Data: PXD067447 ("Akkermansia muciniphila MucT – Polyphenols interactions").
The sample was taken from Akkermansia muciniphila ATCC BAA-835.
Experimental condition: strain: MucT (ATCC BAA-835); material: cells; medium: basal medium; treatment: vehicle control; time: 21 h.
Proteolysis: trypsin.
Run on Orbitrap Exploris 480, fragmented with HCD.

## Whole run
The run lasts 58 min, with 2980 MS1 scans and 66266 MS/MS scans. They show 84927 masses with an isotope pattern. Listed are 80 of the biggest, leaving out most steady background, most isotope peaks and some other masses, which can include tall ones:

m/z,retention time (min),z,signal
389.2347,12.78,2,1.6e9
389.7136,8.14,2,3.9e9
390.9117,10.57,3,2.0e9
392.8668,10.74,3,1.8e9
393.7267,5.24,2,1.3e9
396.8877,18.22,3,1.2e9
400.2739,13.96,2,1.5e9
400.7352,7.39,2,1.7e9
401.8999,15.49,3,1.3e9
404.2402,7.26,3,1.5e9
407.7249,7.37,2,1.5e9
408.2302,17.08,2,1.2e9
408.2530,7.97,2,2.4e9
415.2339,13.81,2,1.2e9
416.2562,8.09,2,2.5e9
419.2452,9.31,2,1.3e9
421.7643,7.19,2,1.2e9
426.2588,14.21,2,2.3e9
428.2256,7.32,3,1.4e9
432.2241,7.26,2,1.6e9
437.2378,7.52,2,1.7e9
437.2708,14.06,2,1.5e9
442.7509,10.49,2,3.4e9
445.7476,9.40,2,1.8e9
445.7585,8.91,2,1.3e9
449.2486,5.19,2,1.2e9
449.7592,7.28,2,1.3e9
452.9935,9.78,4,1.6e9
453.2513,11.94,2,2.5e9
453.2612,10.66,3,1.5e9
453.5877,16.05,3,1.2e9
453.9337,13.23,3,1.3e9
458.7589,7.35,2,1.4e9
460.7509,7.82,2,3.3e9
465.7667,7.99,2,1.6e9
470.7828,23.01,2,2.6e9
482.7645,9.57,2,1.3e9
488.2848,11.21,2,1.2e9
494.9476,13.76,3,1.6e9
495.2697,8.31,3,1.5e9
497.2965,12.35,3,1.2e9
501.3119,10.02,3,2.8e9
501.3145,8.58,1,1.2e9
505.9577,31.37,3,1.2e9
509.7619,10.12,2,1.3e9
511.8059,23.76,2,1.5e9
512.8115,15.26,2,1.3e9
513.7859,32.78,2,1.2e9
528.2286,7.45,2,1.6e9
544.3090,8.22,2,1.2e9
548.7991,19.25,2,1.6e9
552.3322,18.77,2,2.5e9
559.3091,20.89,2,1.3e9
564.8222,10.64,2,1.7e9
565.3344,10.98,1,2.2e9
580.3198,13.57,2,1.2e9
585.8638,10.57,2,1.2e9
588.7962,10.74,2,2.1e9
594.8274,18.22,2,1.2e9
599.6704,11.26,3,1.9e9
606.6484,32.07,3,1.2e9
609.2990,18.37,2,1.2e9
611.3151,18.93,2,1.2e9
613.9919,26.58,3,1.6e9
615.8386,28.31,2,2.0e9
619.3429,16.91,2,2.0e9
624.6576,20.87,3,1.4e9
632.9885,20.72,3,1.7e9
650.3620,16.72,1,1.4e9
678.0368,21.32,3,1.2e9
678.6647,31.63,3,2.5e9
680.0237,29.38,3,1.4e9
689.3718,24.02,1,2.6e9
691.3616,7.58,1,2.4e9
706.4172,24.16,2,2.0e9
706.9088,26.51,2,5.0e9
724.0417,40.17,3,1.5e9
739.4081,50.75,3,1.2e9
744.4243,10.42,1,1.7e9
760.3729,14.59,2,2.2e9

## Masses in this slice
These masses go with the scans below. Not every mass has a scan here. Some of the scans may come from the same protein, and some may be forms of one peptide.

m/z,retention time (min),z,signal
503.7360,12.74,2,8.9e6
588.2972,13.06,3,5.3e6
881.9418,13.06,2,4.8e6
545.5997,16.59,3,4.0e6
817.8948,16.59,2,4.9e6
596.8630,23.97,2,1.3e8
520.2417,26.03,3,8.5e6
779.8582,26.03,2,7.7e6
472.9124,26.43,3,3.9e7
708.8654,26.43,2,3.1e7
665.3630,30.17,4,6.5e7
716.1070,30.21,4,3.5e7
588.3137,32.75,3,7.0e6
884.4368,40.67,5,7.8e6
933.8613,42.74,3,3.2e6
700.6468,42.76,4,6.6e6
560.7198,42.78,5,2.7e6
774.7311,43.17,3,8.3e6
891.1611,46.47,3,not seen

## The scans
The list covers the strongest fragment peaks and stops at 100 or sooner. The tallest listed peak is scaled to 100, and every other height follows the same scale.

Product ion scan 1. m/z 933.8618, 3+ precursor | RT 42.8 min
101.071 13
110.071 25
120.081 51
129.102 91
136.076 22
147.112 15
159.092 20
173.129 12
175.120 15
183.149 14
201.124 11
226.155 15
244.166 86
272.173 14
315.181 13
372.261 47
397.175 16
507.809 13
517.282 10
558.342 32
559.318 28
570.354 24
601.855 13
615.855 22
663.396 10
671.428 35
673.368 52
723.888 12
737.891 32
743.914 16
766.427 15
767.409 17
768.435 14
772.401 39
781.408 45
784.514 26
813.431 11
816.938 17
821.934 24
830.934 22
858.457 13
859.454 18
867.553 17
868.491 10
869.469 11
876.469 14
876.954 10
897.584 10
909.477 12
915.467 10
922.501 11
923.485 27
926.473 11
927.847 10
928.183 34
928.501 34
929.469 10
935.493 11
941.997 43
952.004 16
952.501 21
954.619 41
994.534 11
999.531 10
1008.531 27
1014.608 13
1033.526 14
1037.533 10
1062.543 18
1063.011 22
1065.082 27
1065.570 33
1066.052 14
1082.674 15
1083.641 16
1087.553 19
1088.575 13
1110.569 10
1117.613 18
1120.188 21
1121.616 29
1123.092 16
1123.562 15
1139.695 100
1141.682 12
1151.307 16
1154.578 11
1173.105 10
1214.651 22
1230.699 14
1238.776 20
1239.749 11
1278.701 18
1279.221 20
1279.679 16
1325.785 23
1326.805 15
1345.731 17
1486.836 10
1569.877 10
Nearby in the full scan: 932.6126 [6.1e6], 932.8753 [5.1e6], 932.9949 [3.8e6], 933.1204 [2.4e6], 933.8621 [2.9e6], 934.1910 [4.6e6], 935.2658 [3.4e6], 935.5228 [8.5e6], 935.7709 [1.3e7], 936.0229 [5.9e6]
Annotation:
147.112  y1 +K
244.166  y2 +P
372.261  y3 +K
558.342  y4 +W
671.428  y5 +L
784.514  y6 +I
897.584  y7 +L
954.619  y8 +G
1082.674  y9 +Q
1139.695  y10 +G
570.354  y10^2
1238.776  y11 +V
1325.785  y12 +S
663.396  y12^2
1569.877  y14 +DE
1279.679  y23^2
867.553  b8
1014.608  b9 +F
507.809  b9^2
1117.613  b10 +C
559.318  b10^2
1230.699  b11 +I
615.855  b11^2
1345.731  b12 +D
673.368  b12^2
737.891  b13^2 +E
781.408  b14^2 +S
830.934  b15^2 +V
859.454  b16^2 +G
923.485  b17^2 +Q
952.004  b18^2 +G
1008.531  b19^2 +L
1065.082  b20^2 +I
1121.616  b21^2 +L
1214.651  b22^2 +W
1278.701  b23^2 +K
129.102  y1-18
226.155  y2-18
772.401  b14-18^2
821.934  b15-18^2
999.531  b19-18^2
927.847  prec-18^3
928.183  prec-17^3
315.181  WK internal
101.071  imm(Q)
120.081  imm(F)
159.092  imm(W)
952.501  b18^2+i
What it could be:
  KLGRELGLFCIDESVGQGLILWKPK - 99%
Protein: Threonine--tRNA ligase (thrS, B2UMJ4)

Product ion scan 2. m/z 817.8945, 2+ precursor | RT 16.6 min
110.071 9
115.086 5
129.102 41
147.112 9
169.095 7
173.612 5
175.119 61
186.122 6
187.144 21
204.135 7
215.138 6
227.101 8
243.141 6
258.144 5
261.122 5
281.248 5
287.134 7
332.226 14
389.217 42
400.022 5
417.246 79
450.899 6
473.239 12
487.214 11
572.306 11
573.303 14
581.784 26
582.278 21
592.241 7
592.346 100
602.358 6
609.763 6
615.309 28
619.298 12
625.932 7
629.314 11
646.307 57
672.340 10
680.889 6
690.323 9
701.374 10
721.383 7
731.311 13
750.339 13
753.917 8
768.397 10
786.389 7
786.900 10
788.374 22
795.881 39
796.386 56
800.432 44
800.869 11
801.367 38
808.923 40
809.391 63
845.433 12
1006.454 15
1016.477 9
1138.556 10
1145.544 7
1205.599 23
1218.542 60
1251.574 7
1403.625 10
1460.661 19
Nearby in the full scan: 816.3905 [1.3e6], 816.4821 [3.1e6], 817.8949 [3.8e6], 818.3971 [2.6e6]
Annotation:
175.119  y1 +R
417.246  y3 +LE
619.298  y5 +SD
750.339  y6 +M
1006.454  y8 +QQ
581.784  y9^2 +R
646.307  y10^2 +E
215.138  b2 +TL
629.314  b5 +EER
1016.477  b8 +QQM
1218.542  b10 +SD
609.763  b10^2
1460.661  b12 +LE
287.134  y2-17
1145.544  y9-17
1403.625  y11-17
187.144  a2
809.391  prec-17^2
What it could be:
  TLEERQQMSDLER - 99%
Protein: Threonine--tRNA ligase (thrS, B2UMJ4)

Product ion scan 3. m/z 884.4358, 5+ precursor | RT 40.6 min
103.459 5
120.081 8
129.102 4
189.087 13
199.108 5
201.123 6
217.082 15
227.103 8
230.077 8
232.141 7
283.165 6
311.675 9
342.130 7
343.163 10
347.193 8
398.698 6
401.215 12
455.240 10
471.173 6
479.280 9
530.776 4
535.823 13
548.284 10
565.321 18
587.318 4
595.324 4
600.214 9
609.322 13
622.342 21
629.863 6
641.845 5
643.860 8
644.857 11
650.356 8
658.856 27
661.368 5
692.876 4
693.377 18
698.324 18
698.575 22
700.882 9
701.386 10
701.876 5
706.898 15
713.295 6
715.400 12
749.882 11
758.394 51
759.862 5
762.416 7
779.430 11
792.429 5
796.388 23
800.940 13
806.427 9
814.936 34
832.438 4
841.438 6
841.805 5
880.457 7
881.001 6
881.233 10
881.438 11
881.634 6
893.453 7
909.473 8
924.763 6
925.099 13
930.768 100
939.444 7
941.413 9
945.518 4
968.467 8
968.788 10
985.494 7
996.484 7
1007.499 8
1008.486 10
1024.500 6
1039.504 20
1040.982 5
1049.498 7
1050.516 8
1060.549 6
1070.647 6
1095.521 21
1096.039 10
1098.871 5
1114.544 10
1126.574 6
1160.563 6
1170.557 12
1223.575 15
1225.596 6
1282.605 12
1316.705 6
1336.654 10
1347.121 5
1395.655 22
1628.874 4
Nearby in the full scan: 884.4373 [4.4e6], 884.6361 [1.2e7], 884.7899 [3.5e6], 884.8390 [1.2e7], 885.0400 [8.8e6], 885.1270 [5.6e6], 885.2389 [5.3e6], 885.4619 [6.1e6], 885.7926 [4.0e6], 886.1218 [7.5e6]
Annotation:
232.141  y2 +GR
565.321  y5 +PHV
283.165  y5^2
622.342  y6 +G
311.675  y6^2
693.377  y7 +A
347.193  y7^2
796.388  y8 +C
398.698  y8^2
909.473  y9 +L
455.240  y9^2
1024.500  y10 +D
939.444  y17^2
1039.504  y19^2 +SL
1096.039  y20^2 +I
1160.563  y21^2 +E
1282.605  y23^2 +DE
1347.121  y24^2 +E
1395.655  y25^2 +P
930.768  y25^3
968.467  y26^3 +I
217.082  b2 +SE
832.438  b7
945.518  b8 +I
1060.549  b9 +D
530.776  b9^2
587.318  b10^2 +L
643.860  b11^2 +L
700.882  b12^2 +N
758.394  b13^2 +D
1628.874  b14 +I
814.936  b14^2
985.494  b17^2 +PED
1114.544  b19^2 +EE
1170.557  b30^3
749.882  b13-17^2
806.427  b14-17^2
189.087  a2
199.108  EP-28 internal
201.123  IS internal
227.103  EP internal
230.077  ND internal
342.130  PED internal
343.163  LND internal
471.173  PEDE internal
600.214  PEDEE internal
713.295  PEDEEI internal
120.081  imm(F)
701.386  b12^2+i
What it could be:
  SEPSRFKIDLLNDIPEDEEISLYRNGDFTDLCAGPHVGR - 99%
Protein: Threonine--tRNA ligase (thrS, B2UMJ4)

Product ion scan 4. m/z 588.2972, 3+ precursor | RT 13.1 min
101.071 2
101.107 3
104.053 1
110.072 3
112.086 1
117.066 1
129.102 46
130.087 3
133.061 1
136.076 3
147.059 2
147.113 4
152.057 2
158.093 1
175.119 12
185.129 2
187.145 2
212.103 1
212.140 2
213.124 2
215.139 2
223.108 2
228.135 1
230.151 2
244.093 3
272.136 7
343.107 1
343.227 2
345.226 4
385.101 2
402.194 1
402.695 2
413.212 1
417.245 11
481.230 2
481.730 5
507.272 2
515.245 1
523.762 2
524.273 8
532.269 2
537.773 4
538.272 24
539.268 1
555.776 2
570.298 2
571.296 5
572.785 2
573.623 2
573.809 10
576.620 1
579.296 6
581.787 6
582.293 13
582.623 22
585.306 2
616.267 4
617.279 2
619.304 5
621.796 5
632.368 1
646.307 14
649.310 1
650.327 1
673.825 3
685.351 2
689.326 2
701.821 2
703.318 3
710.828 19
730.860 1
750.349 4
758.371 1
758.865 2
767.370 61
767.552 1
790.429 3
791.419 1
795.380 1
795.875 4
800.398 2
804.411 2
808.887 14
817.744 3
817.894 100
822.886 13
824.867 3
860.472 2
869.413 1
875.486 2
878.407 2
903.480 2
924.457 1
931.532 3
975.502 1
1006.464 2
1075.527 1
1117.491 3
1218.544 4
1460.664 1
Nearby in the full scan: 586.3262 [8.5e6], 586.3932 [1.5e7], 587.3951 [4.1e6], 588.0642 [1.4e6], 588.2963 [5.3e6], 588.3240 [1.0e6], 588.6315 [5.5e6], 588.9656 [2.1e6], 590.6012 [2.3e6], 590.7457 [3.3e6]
Against scan 2, this peptide measures about 128.10 Da heavier. Shared peaks include scan 2's y1, y3, y5, y6, y8, y9^2 and y10^2. Shifted by that mass, divided by the ion's charge: scan 2's b10^2 to 673.825 (b11^2 here).
Annotation:
175.119  y1 +R
417.245  y3 +LE
532.269  y4 +D
619.304  y5 +S
750.349  y6 +M
878.407  y7 +Q
1006.464  y8 +Q
581.787  y9^2 +R
646.307  y10^2 +E
710.828  y11^2 +E
767.370  y12^2 +L
817.894  y13^2 +T
230.151  b2 +KT
507.272  b8^2
572.785  b9^2 +M
673.825  b11^2 +SD
158.093  y1-17
515.245  y4-17
701.821  y11-18^2
758.371  y12-18^2
758.865  y12-17^2
808.887  y13-18^2
212.140  b2-18
213.124  b2-17
101.107  a1
582.293  prec-18^3
582.623  prec-17^3
187.145  TL-28 internal
215.139  TL internal
101.071  imm(Q)
104.053  imm(M)
112.086  imm(R-17)
What it could be:
  KTLEERQQMSDLER - 99%
Protein: Threonine--tRNA ligase (thrS, B2UMJ4)

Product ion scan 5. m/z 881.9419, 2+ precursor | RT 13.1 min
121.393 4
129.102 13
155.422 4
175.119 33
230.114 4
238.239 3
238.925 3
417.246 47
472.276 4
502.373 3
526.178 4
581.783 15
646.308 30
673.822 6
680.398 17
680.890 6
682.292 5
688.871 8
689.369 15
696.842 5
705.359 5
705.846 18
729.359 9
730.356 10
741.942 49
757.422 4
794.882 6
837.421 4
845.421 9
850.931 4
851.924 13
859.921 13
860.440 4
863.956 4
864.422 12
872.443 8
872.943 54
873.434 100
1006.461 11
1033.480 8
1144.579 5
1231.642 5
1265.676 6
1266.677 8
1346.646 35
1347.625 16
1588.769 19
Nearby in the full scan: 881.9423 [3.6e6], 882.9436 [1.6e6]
The same neutral mass as scan 4, in a different charge state and at about the same time. Recurring here: scan 4's b11^2, y1, y3, y8, y9^2 and y10^2.
Annotation:
175.119  y1 +R
417.246  y3 +LE
1006.461  y8
581.783  y9^2 +R
646.308  y10^2 +E
472.276  b4
757.422  b6 +ER
1144.579  b9 +QQM
1346.646  b11 +SD
673.822  b11^2
730.356  b12^2 +L
1588.769  b13 +E
794.882  b13^2
872.943  prec-18^2
873.434  prec-17^2
What it could be:
  KTLEERQQMSDLER - 99%
Protein: Threonine--tRNA ligase (thrS, B2UMJ4)

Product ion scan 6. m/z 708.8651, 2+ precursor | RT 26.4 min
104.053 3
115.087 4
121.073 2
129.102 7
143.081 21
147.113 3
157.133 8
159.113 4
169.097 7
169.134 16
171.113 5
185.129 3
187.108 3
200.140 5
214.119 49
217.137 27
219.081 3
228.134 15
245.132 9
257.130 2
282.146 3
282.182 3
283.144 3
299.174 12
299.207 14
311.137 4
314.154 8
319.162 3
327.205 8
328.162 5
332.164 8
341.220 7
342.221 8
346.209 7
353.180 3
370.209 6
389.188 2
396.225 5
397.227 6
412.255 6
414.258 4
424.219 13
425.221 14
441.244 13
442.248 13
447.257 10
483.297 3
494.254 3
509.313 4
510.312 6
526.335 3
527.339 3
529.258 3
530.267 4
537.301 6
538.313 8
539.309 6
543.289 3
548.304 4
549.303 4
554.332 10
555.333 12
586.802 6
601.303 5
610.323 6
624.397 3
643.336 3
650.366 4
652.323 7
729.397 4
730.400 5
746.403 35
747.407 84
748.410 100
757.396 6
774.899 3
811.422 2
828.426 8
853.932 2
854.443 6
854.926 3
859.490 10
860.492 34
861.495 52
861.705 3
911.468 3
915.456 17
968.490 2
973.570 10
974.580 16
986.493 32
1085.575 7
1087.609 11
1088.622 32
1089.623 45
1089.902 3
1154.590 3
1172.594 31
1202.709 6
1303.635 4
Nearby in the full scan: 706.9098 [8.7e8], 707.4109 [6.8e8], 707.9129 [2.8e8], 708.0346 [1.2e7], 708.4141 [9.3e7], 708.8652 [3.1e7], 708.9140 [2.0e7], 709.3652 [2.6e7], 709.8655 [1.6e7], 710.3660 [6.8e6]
Annotation:
147.113  y1 +K
319.162  y3 +GD
447.257  y4 +K
610.323  y5 +Y
757.396  y6 +F
828.426  y7 +A
915.456  y8 +S
986.493  y9 +A
1085.575  y10 +V
543.289  y10^2
1172.594  y11 +S
586.802  y11^2
1303.635  y12 +M
652.323  y12^2
245.132  b2 +IM
332.164  b3 +S
129.102  y1-18
968.490  y9-18
1154.590  y11-18
314.154  b3-18
217.137  a2
104.053  imm(M)
What it could be:
  IMSVASAFYKGDK - 99%
Protein: Threonine--tRNA ligase (thrS, B2UMJ4)

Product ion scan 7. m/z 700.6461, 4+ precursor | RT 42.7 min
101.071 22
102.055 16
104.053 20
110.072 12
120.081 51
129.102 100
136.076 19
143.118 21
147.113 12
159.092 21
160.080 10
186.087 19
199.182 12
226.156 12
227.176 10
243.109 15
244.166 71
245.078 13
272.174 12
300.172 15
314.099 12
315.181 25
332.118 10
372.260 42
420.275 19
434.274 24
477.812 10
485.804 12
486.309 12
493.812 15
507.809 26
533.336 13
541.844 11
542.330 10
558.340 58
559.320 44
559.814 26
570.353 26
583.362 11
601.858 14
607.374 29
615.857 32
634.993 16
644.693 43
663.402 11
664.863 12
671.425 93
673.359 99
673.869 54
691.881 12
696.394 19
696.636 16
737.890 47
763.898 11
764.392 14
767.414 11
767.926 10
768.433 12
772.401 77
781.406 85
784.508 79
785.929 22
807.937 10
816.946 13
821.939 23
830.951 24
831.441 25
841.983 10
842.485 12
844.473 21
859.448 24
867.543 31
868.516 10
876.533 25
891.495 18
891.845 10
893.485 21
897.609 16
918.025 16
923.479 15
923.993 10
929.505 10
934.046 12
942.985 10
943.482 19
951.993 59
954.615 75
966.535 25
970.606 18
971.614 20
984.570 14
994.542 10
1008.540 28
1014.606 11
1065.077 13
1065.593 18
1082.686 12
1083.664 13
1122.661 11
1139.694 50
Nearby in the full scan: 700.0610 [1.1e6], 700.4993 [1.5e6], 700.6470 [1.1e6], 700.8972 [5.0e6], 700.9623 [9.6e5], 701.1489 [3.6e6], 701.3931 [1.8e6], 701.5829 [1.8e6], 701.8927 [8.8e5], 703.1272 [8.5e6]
Same neutral mass as scan 1, in a different charge state and at about the same time. Recurring here: scan 1's y4, y5, y6, y8, y9, y10, y10^2 and y12^2.
Annotation:
147.113  y1 +K
244.166  y2 +P
372.260  y3 +K
558.340  y4 +W
671.425  y5 +L
784.508  y6 +I
954.615  y8 +GL
477.812  y8^2
1082.686  y9 +Q
541.844  y9^2
1139.694  y10 +G
570.353  y10^2
663.402  y12^2 +SV
841.983  y15^2 +IDE
893.485  y16^2 +C
867.543  b8
434.274  b8^2
1014.606  b9 +F
507.809  b9^2
559.320  b10^2 +C
615.857  b11^2 +I
737.890  b13^2 +DE
781.406  b14^2 +S
830.951  b15^2 +V
859.448  b16^2 +G
923.479  b17^2 +Q
951.993  b18^2 +G
634.993  b18^3
1008.540  b19^2 +L
1065.077  b20^2 +I
129.102  y1-18
226.156  y2-18
533.336  y9-17^2
1122.661  y10-17
664.863  b12-17^2
772.401  b14-18^2
821.939  b15-18^2
942.985  b18-18^2
943.482  b18-17^2
696.394  prec-17^4
186.087  GQ internal
199.182  LI-28 internal
227.176  LI internal
243.109  GQG internal
245.078  DE internal
272.174  LW-28 internal
300.172  LW internal
315.181  WK internal
101.071  imm(Q)
102.055  imm(E)
120.081  imm(F)
159.092  imm(W)
842.485  y15^2+i
What it could be:
  KLGRELGLFCIDESVGQGLILWKPK - 99%
Protein: Threonine--tRNA ligase (thrS, B2UMJ4)

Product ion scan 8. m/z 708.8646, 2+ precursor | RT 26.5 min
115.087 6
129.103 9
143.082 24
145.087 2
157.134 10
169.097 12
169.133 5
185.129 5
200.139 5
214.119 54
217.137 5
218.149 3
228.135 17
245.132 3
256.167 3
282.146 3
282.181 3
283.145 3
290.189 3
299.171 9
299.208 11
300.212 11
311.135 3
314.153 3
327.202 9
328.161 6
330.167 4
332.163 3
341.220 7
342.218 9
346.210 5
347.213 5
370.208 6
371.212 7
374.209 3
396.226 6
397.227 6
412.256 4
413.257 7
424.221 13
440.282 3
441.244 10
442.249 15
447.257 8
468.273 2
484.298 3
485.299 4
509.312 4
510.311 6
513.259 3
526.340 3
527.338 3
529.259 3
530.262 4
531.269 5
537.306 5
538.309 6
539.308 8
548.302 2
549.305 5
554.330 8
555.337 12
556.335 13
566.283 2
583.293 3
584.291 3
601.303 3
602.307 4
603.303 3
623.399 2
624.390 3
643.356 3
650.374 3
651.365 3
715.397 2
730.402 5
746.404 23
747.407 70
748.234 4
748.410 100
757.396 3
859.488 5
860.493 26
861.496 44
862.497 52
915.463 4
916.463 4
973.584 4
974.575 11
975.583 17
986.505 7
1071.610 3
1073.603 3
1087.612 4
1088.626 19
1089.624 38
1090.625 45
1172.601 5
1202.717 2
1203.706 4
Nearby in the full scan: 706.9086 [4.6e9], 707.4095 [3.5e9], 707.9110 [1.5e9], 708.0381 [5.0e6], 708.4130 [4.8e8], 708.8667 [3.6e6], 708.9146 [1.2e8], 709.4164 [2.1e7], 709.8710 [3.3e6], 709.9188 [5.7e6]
The same precursor as scan 6 and at about the same time. Recurring here: that scan's b2, b3, y4, y6, y8, y9 and y11.
Annotation:
447.257  y4
757.396  y6 +FY
915.463  y8 +SA
986.505  y9 +A
1172.601  y11 +SV
245.132  b2 +IM
332.163  b3 +S
129.103  y1-18
314.153  b3-18
217.137  a2
What it could be:
  IMSVASAFYKGDK - 90%
Protein: Threonine--tRNA ligase (thrS, B2UMJ4)

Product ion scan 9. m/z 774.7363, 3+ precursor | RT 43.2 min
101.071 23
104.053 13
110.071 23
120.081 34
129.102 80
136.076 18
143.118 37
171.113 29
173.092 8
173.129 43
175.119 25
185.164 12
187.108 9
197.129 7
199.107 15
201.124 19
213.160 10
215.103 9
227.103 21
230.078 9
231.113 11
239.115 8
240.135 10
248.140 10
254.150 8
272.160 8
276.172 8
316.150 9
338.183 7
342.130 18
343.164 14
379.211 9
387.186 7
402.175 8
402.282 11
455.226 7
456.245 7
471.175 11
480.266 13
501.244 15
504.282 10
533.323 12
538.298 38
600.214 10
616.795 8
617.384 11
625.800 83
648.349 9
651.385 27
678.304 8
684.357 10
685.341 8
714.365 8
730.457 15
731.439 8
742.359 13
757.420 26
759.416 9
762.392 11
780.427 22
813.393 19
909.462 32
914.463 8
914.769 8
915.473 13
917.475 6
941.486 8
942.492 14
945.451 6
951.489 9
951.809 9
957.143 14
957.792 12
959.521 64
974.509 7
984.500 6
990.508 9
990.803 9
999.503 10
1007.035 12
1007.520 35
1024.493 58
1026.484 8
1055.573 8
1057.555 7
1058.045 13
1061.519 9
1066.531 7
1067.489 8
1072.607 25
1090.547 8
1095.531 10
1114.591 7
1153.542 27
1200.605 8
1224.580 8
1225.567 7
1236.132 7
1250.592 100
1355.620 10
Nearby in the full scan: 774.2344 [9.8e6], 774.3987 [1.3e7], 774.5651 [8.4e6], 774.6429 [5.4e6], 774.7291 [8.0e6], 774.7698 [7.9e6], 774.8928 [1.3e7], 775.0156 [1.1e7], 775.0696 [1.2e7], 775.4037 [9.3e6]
Annotation:
175.119  y1 +R
338.183  y2 +Y
538.298  y4 +SL
651.385  y5 +I
780.427  y6 +E
909.462  y7 +E
1024.493  y8 +D
1153.542  y9 +E
1250.592  y10 +P
625.800  y10^2
276.172  b2 +FK
504.282  b4 +ID
730.457  b6 +LL
959.521  b8 +ND
480.266  b8^2
1072.607  b9 +I
616.795  y10-18^2
942.492  b8-17
1055.573  b9-17
984.500  b17-17^2
342.130  PED internal
343.164  LND internal
456.245  DLLN internal
471.175  PEDE internal
600.214  PEDEE internal
120.081  imm(F)
136.076  imm(Y)
What it could be:
  FKIDLLNDIPEDEEISLYR - 99%
Protein: Threonine--tRNA ligase (thrS, B2UMJ4)

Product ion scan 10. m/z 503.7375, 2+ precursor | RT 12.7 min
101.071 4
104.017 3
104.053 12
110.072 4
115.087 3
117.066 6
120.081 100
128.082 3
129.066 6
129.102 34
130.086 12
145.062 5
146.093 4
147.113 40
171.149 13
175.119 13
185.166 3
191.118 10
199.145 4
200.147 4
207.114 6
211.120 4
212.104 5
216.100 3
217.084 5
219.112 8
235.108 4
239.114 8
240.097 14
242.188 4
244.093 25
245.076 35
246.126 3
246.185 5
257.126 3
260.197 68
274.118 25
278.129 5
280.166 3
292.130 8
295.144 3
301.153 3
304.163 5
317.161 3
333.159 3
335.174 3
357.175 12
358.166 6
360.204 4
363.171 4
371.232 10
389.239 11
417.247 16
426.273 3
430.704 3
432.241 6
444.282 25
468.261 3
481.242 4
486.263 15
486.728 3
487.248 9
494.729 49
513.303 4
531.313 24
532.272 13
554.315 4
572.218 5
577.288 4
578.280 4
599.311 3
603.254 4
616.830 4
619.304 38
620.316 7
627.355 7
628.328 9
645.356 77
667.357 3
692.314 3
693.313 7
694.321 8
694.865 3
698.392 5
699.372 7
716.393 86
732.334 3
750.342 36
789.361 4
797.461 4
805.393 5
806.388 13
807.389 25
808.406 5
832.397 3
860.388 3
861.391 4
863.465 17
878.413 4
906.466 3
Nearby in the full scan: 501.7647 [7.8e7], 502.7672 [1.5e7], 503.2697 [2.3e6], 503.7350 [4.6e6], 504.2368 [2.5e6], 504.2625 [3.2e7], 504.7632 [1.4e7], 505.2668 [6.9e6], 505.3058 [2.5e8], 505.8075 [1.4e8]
Compared with scan 2, this peptide measures about 628.31 Da lighter. Recurring here: scan 2's y1, y3, y5 and y6.
Annotation:
175.119  y1 +R
304.163  y2 +E
417.247  y3 +L
532.272  y4 +D
619.304  y5 +S
750.342  y6 +M
878.413  y7 +Q
257.126  b2 +QQ
301.153  y5-18^2
732.334  y6-18
860.388  y7-18
861.391  y7-17
430.704  y7-18^2
239.114  b2-18
240.097  b2-17
572.218  b5-18
101.071  a1
494.729  prec-18^2
104.053  imm(M)
What it could be:
  QQMSDLER - 99%
Protein: Threonine--tRNA ligase (thrS, B2UMJ4)
Further peaks fit a co-eluting peptide: GSFANSPTVK/2 at m/z 504.26, with b2 145.062, y1 147.113, b3 292.130, y4 444.282, y5 531.313, y6 645.356, y7 716.393, y8 863.465

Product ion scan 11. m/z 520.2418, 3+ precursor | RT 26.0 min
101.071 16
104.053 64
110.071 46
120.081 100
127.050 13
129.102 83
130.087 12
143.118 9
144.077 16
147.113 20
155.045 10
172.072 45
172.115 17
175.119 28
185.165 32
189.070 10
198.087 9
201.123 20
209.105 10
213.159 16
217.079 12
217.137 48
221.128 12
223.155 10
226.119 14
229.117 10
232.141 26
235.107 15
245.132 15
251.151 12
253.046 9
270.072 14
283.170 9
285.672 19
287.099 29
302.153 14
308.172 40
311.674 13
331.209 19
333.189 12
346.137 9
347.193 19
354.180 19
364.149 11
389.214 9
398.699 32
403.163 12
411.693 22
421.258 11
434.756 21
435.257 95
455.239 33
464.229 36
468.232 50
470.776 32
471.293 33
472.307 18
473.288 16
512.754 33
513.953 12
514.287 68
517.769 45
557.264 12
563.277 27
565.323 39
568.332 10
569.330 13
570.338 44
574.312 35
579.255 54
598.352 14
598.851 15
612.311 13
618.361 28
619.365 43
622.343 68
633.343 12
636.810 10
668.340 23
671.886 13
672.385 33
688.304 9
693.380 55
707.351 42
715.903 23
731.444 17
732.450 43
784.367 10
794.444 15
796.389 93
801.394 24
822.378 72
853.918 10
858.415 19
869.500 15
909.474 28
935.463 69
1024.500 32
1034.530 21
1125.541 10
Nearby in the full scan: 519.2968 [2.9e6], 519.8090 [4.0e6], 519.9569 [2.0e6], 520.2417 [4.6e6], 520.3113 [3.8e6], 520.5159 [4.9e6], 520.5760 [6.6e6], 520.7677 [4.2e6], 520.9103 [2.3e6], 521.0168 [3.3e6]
Against scan 3, the neutral mass is about 2859.44 Da lighter. The peaks in common include that scan's y6^2, y7, y7^2, y8, y8^2, y9, y9^2 and y10.
Annotation:
175.119  y1 +R
232.141  y2 +G
331.209  y3 +V
565.323  y5 +PH
622.343  y6 +G
311.674  y6^2
693.380  y7 +A
347.193  y7^2
796.389  y8 +C
398.699  y8^2
909.474  y9 +L
455.239  y9^2
1024.500  y10 +D
512.754  y10^2
1125.541  y11 +T
563.277  y11^2
636.810  y12^2 +F
172.072  b2 +NG
287.099  b3 +D
155.045  b2-17
270.072  b3-17
144.077  a2
226.119  AGP internal
346.137  DFT-18 internal
364.149  DFT internal
403.163  DLCA internal
110.071  imm(H)
120.081  imm(F)
What it could be:
  NGDFTDLCAGPHVGR - 99%
Protein: Threonine--tRNA ligase (thrS, B2UMJ4)
Further peaks fit a co-eluting peptide: MIKGEGQGMLVLDKDMSAR/4 at m/z 520.52, with b2 245.132, y3 333.189, y4 464.229, y5 579.255, y6 707.351, b8 801.394, y7 822.378, y8 935.463, y9 1034.530

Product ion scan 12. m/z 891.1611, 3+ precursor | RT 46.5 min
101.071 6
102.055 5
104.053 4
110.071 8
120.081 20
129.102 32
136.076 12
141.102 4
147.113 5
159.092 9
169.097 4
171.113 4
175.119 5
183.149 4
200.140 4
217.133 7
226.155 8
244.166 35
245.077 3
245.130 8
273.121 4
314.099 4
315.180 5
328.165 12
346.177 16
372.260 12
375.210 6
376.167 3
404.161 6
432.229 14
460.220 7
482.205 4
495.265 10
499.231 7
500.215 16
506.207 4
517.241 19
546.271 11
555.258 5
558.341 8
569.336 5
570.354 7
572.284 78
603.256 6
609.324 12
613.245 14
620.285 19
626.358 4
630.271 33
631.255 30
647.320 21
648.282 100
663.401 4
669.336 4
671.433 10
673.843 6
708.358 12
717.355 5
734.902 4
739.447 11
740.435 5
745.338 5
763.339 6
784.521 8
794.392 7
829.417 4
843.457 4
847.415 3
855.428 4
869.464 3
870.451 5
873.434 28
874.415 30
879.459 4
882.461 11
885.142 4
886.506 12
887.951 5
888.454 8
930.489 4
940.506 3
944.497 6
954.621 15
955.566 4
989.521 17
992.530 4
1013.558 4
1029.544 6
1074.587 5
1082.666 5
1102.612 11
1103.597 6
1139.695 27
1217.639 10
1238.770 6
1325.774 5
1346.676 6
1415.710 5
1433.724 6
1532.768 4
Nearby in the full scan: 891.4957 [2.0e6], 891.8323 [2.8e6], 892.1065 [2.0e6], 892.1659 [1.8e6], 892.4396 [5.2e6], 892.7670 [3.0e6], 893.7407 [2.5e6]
Against scan 7, the neutral mass is about 128.09 Da lighter. Shared peaks include scan 7's y4, y5, y6, y8, y9, y10, y10^2 and y12^2. Shifted by that mass, divided by the ion's charge: scan 7's b8 to 739.447 (b7 here), b9 to 886.506 (b8 here), b10^2 to 495.265 (b9^2 here), b13^2 to 673.843 (b12^2 here), b14^2 to 717.355 (b13^2 here).
Annotation:
147.113  y1 +K
244.166  y2 +P
372.260  y3 +K
558.341  y4 +W
671.433  y5 +L
784.521  y6 +I
954.621  y8 +GL
1082.666  y9 +Q
1139.695  y10 +G
570.354  y10^2
1238.770  y11 +V
1325.774  y12 +S
663.401  y12^2
171.113  b2 +LG
569.336  b5 +REL
626.358  b6 +G
739.447  b7 +L
886.506  b8 +F
989.521  b9 +C
495.265  b9^2
1102.612  b10 +I
1217.639  b11 +D
609.324  b11^2
1346.676  b12 +E
673.843  b12^2
1433.724  b13 +S
717.355  b13^2
1532.768  b14 +V
887.951  b17^2 +GQG
944.497  b18^2 +L
129.102  y1-18
226.155  y2-18
1415.710  b13-18
708.358  b13-18^2
992.530  b19-17^2
885.142  prec-18^3
101.071  imm(Q)
102.055  imm(E)
120.081  imm(F)
159.092  imm(W)
888.454  b17^2+i
What it could be:
  LGRELGLFCIDESVGQGLILWKPK - 99%
Protein: Threonine--tRNA ligase (thrS, B2UMJ4)

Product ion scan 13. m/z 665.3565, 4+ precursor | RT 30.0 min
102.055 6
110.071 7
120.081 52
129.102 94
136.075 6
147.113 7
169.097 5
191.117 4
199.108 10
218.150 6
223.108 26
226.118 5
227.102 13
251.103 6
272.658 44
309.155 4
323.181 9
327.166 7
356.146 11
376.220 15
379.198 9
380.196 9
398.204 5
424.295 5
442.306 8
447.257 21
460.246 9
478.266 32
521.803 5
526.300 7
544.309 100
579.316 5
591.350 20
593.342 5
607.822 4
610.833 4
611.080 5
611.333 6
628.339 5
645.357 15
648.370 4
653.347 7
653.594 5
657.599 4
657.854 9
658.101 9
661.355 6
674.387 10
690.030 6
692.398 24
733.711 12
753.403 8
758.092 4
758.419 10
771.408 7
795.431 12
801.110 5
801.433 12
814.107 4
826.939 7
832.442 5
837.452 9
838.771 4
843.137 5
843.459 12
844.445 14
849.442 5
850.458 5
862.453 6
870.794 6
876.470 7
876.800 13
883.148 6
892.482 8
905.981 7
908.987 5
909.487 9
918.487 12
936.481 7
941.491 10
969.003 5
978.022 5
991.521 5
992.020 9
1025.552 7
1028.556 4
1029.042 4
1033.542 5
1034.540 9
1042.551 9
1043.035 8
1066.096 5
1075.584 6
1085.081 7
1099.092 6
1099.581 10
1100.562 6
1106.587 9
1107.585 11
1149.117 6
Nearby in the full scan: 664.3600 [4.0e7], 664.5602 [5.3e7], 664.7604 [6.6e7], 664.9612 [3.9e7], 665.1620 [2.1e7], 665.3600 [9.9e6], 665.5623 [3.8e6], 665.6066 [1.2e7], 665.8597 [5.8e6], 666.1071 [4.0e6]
Annotation:
521.803  y8^2
579.316  y9^2 +D
607.822  y10^2 +G
753.403  y12^2 +YK
826.939  y13^2 +F
862.453  y14^2 +A
905.981  y15^2 +S
941.491  y16^2 +A
1034.540  y18^2 +SV
690.030  y18^3
733.711  y19^3 +M
771.408  y20^3 +I
814.107  y21^3 +K
610.833  y21^4
918.487  b9-17
191.117  a2
120.081  imm(F)
136.075  imm(Y)
611.080  y21^4+i
611.333  y21^4+2i
What it could be:
  AFKIMSVASAFYKGDKNRPMLQR - 99%
Protein: Threonine--tRNA ligase (thrS, B2UMJ4)
Further peaks fit a co-eluting peptide: SYKVLTPEEAASLIKHGHHIGLSGFTPAGTAK/5 at m/z 664.36, with y1 147.113, y2 218.150, b2 251.103, y4 376.220, b3 379.198, y5 447.257, b4 478.266, y6 544.309, b5 591.350, y7 645.357, b6 692.398, y9 849.442, y10 936.481, y12 1106.587

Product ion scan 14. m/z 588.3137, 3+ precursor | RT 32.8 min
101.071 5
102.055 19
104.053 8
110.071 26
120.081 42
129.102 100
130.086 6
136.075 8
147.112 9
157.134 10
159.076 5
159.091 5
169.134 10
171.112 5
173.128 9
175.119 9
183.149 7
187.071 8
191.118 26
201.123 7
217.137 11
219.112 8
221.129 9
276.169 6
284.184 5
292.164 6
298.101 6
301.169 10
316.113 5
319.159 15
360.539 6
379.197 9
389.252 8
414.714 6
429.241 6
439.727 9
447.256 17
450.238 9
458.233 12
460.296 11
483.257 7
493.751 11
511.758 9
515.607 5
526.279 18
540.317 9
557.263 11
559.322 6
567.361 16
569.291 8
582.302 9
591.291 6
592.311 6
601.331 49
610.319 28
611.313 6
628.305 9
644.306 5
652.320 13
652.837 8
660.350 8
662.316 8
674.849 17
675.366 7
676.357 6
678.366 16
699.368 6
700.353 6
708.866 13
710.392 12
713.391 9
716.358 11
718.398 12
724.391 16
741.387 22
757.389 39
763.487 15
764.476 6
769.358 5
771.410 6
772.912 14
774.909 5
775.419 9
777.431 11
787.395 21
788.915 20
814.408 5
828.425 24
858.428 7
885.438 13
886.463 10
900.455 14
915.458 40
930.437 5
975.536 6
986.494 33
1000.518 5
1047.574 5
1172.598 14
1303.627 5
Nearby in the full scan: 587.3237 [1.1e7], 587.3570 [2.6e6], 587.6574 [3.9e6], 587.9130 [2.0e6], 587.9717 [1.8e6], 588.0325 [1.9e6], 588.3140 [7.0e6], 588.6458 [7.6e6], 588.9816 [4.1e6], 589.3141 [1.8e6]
Compared with scan 6, this peptide measures about 346.20 Da heavier. Recurring here: that scan's y5, y6, y7, y8, y9, y11, y12 and y12^2. Shifted by that mass: that scan's b3 to 678.366 (b6 here).
Annotation:
147.112  y1 +K
319.159  y3 +GD
447.256  y4 +K
610.319  y5 +Y
757.389  y6 +F
379.197  y6^2
828.425  y7 +A
414.714  y7^2
915.458  y8 +S
458.233  y8^2
986.494  y9 +A
493.751  y9^2
1172.598  y11 +SV
1303.627  y12 +M
652.320  y12^2
708.866  y13^2 +I
772.912  y14^2 +K
515.607  y14^3
219.112  b2 +AF
460.296  b4 +KI
678.366  b6 +MS
777.431  b7 +V
129.102  y1-18
130.086  y1-17
429.241  y4-18
592.311  y5-18
700.353  y13-17^2
660.350  b6-18
191.118  a2
582.302  prec-18^3
389.252  FKI internal
104.053  imm(M)
120.081  imm(F)
136.075  imm(Y)
What it could be:
  AFKIMSVASAFYKGDK - 99%
Protein: Threonine--tRNA ligase (thrS, B2UMJ4)

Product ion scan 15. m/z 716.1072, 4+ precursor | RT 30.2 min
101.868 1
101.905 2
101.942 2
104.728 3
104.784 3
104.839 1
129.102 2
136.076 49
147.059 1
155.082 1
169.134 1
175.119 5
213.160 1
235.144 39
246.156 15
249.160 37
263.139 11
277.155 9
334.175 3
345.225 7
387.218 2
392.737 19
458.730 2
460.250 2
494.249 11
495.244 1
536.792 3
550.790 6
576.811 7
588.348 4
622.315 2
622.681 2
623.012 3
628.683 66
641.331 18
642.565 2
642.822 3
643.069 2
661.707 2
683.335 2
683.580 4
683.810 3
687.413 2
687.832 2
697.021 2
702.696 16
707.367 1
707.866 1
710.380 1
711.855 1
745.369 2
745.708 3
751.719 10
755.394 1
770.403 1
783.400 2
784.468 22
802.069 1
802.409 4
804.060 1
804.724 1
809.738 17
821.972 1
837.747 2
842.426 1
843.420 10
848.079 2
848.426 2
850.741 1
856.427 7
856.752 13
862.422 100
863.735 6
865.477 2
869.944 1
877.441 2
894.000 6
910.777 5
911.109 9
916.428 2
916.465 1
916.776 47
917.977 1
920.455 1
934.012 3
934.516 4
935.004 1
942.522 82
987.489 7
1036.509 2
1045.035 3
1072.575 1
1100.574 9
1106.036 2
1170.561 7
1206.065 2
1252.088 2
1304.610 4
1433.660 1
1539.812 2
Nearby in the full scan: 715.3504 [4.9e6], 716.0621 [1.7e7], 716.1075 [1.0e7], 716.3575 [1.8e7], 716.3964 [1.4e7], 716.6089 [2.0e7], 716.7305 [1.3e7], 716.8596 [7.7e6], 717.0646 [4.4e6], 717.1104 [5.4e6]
Annotation:
175.119  y1 +R
246.156  y2 +A
387.218  y6^2
576.811  y9^2 +HLE
641.331  y10^2 +E
755.394  y12^2 +LD
869.944  y14^2 +TQ
702.696  y17^3 +PNR
751.719  y18^3 +F
809.738  y19^3 +C[Propionamide]
843.420  y20^3 +T
862.422  y21^3 +G
916.776  y22^3 +Y
687.832  y22^4
277.155  b2 +IY
334.175  b3 +G
1045.035  y17-17^2
249.160  a2
711.855  prec-17^4
136.076  imm(Y)
What it could be:
  IYGTC[Propionamide]FPNRTQLDEHLERLEEAR - 80%
Protein: Threonine--tRNA ligase (thrS, B2UMJ4), if the peptide is right

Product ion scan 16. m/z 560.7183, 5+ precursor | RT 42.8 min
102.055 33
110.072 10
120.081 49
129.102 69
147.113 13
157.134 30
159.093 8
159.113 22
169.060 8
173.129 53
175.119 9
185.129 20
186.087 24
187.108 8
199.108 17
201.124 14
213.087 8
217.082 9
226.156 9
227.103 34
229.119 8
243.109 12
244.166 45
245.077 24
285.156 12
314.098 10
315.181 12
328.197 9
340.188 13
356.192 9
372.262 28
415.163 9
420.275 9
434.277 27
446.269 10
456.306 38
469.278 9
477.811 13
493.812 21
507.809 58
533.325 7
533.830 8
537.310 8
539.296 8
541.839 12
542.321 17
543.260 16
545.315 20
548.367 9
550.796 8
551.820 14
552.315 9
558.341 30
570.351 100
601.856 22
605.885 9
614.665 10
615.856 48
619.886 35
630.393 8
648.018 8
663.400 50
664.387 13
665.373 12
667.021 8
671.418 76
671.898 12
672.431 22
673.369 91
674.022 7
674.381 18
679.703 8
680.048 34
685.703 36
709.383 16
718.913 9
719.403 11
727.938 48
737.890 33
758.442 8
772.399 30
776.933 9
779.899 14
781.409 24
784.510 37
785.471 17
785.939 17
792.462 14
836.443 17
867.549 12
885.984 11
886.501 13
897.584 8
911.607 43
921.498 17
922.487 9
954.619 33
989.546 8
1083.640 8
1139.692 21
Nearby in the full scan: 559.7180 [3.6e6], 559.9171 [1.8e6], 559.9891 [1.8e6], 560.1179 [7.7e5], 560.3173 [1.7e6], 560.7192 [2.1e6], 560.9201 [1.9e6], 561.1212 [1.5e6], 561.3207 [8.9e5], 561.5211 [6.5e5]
The same neutral mass as scan 7, at another charge and at about the same time. The peaks in common include scan 7's y5, y6, y8, y8^2, y9^2, y10, y10^2 and y12^2.
Annotation:
147.113  y1 +K
244.166  y2 +P
372.262  y3 +K
558.341  y4 +W
671.418  y5 +L
784.510  y6 +I
954.619  y8 +GL
477.811  y8^2
541.839  y9^2 +Q
1139.692  y10 +G
570.351  y10^2
619.886  y11^2 +V
663.400  y12^2 +S
867.549  b8
434.277  b8^2
507.809  b9^2 +F
615.856  b11^2 +CI
673.369  b12^2 +D
737.890  b13^2 +E
781.409  b14^2 +S
129.102  y1-18
226.156  y2-18
533.325  y9-17^2
718.913  y13-18^2
719.403  y13-17^2
550.796  b10-17^2
772.399  b14-18^2
159.113  SV-28 internal
186.087  GQ internal
187.108  SV internal
201.124  ID-28 internal
217.082  ES internal
229.119  ID internal
243.109  GQG internal
245.077  DE internal
285.156  VGQ internal
315.181  WK internal
356.192  GQGL internal
102.055  imm(E)
120.081  imm(F)
159.093  imm(W)
533.830  y9-17^2+i
What it could be:
  KLGRELGLFCIDESVGQGLILWKPK - 99%
Protein: Threonine--tRNA ligase (thrS, B2UMJ4)

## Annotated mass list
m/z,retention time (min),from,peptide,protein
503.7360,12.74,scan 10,QQMSDLER,thrS
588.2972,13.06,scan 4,KTLEERQQMSDLER,thrS
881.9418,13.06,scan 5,KTLEERQQMSDLER,thrS
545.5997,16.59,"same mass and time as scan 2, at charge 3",TLEERQQMSDLER,thrS
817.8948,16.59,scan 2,TLEERQQMSDLER,thrS
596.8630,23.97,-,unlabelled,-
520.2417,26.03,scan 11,NGDFTDLCAGPHVGR,thrS
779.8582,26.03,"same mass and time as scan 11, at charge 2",NGDFTDLCAGPHVGR,thrS
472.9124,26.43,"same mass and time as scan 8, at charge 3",IMSVASAFYKGDK,thrS
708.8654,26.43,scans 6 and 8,IMSVASAFYKGDK,thrS
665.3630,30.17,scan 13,AFKIMSVASAFYKGDKNRPMLQR,thrS
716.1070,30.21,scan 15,IYGTC[Propionamide]FPNRTQLDEHLERLEEAR (uncertain),"thrS, if the peptide is right"
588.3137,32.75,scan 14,AFKIMSVASAFYKGDK,thrS
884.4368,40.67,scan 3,SEPSRFKIDLLNDIPEDEEISLYRNGDFTDLCAGPHVGR,thrS
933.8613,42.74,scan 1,KLGRELGLFCIDESVGQGLILWKPK,thrS
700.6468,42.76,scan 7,KLGRELGLFCIDESVGQGLILWKPK,thrS
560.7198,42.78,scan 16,KLGRELGLFCIDESVGQGLILWKPK,thrS
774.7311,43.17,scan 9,FKIDLLNDIPEDEEISLYR,thrS
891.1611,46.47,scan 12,LGRELGLFCIDESVGQGLILWKPK,thrS

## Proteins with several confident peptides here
- Scans 1, 2, 3, 4, 5, 6, 7, 8, 9, 10, 11, 12, 13, 14 and 16: 11 peptides of Threonine--tRNA ligase (thrS, B2UMJ4). These scans cover residues 8-21, 111-149, 155-177 and 206-230 of its 630 residues. Scan 15 may belong here too.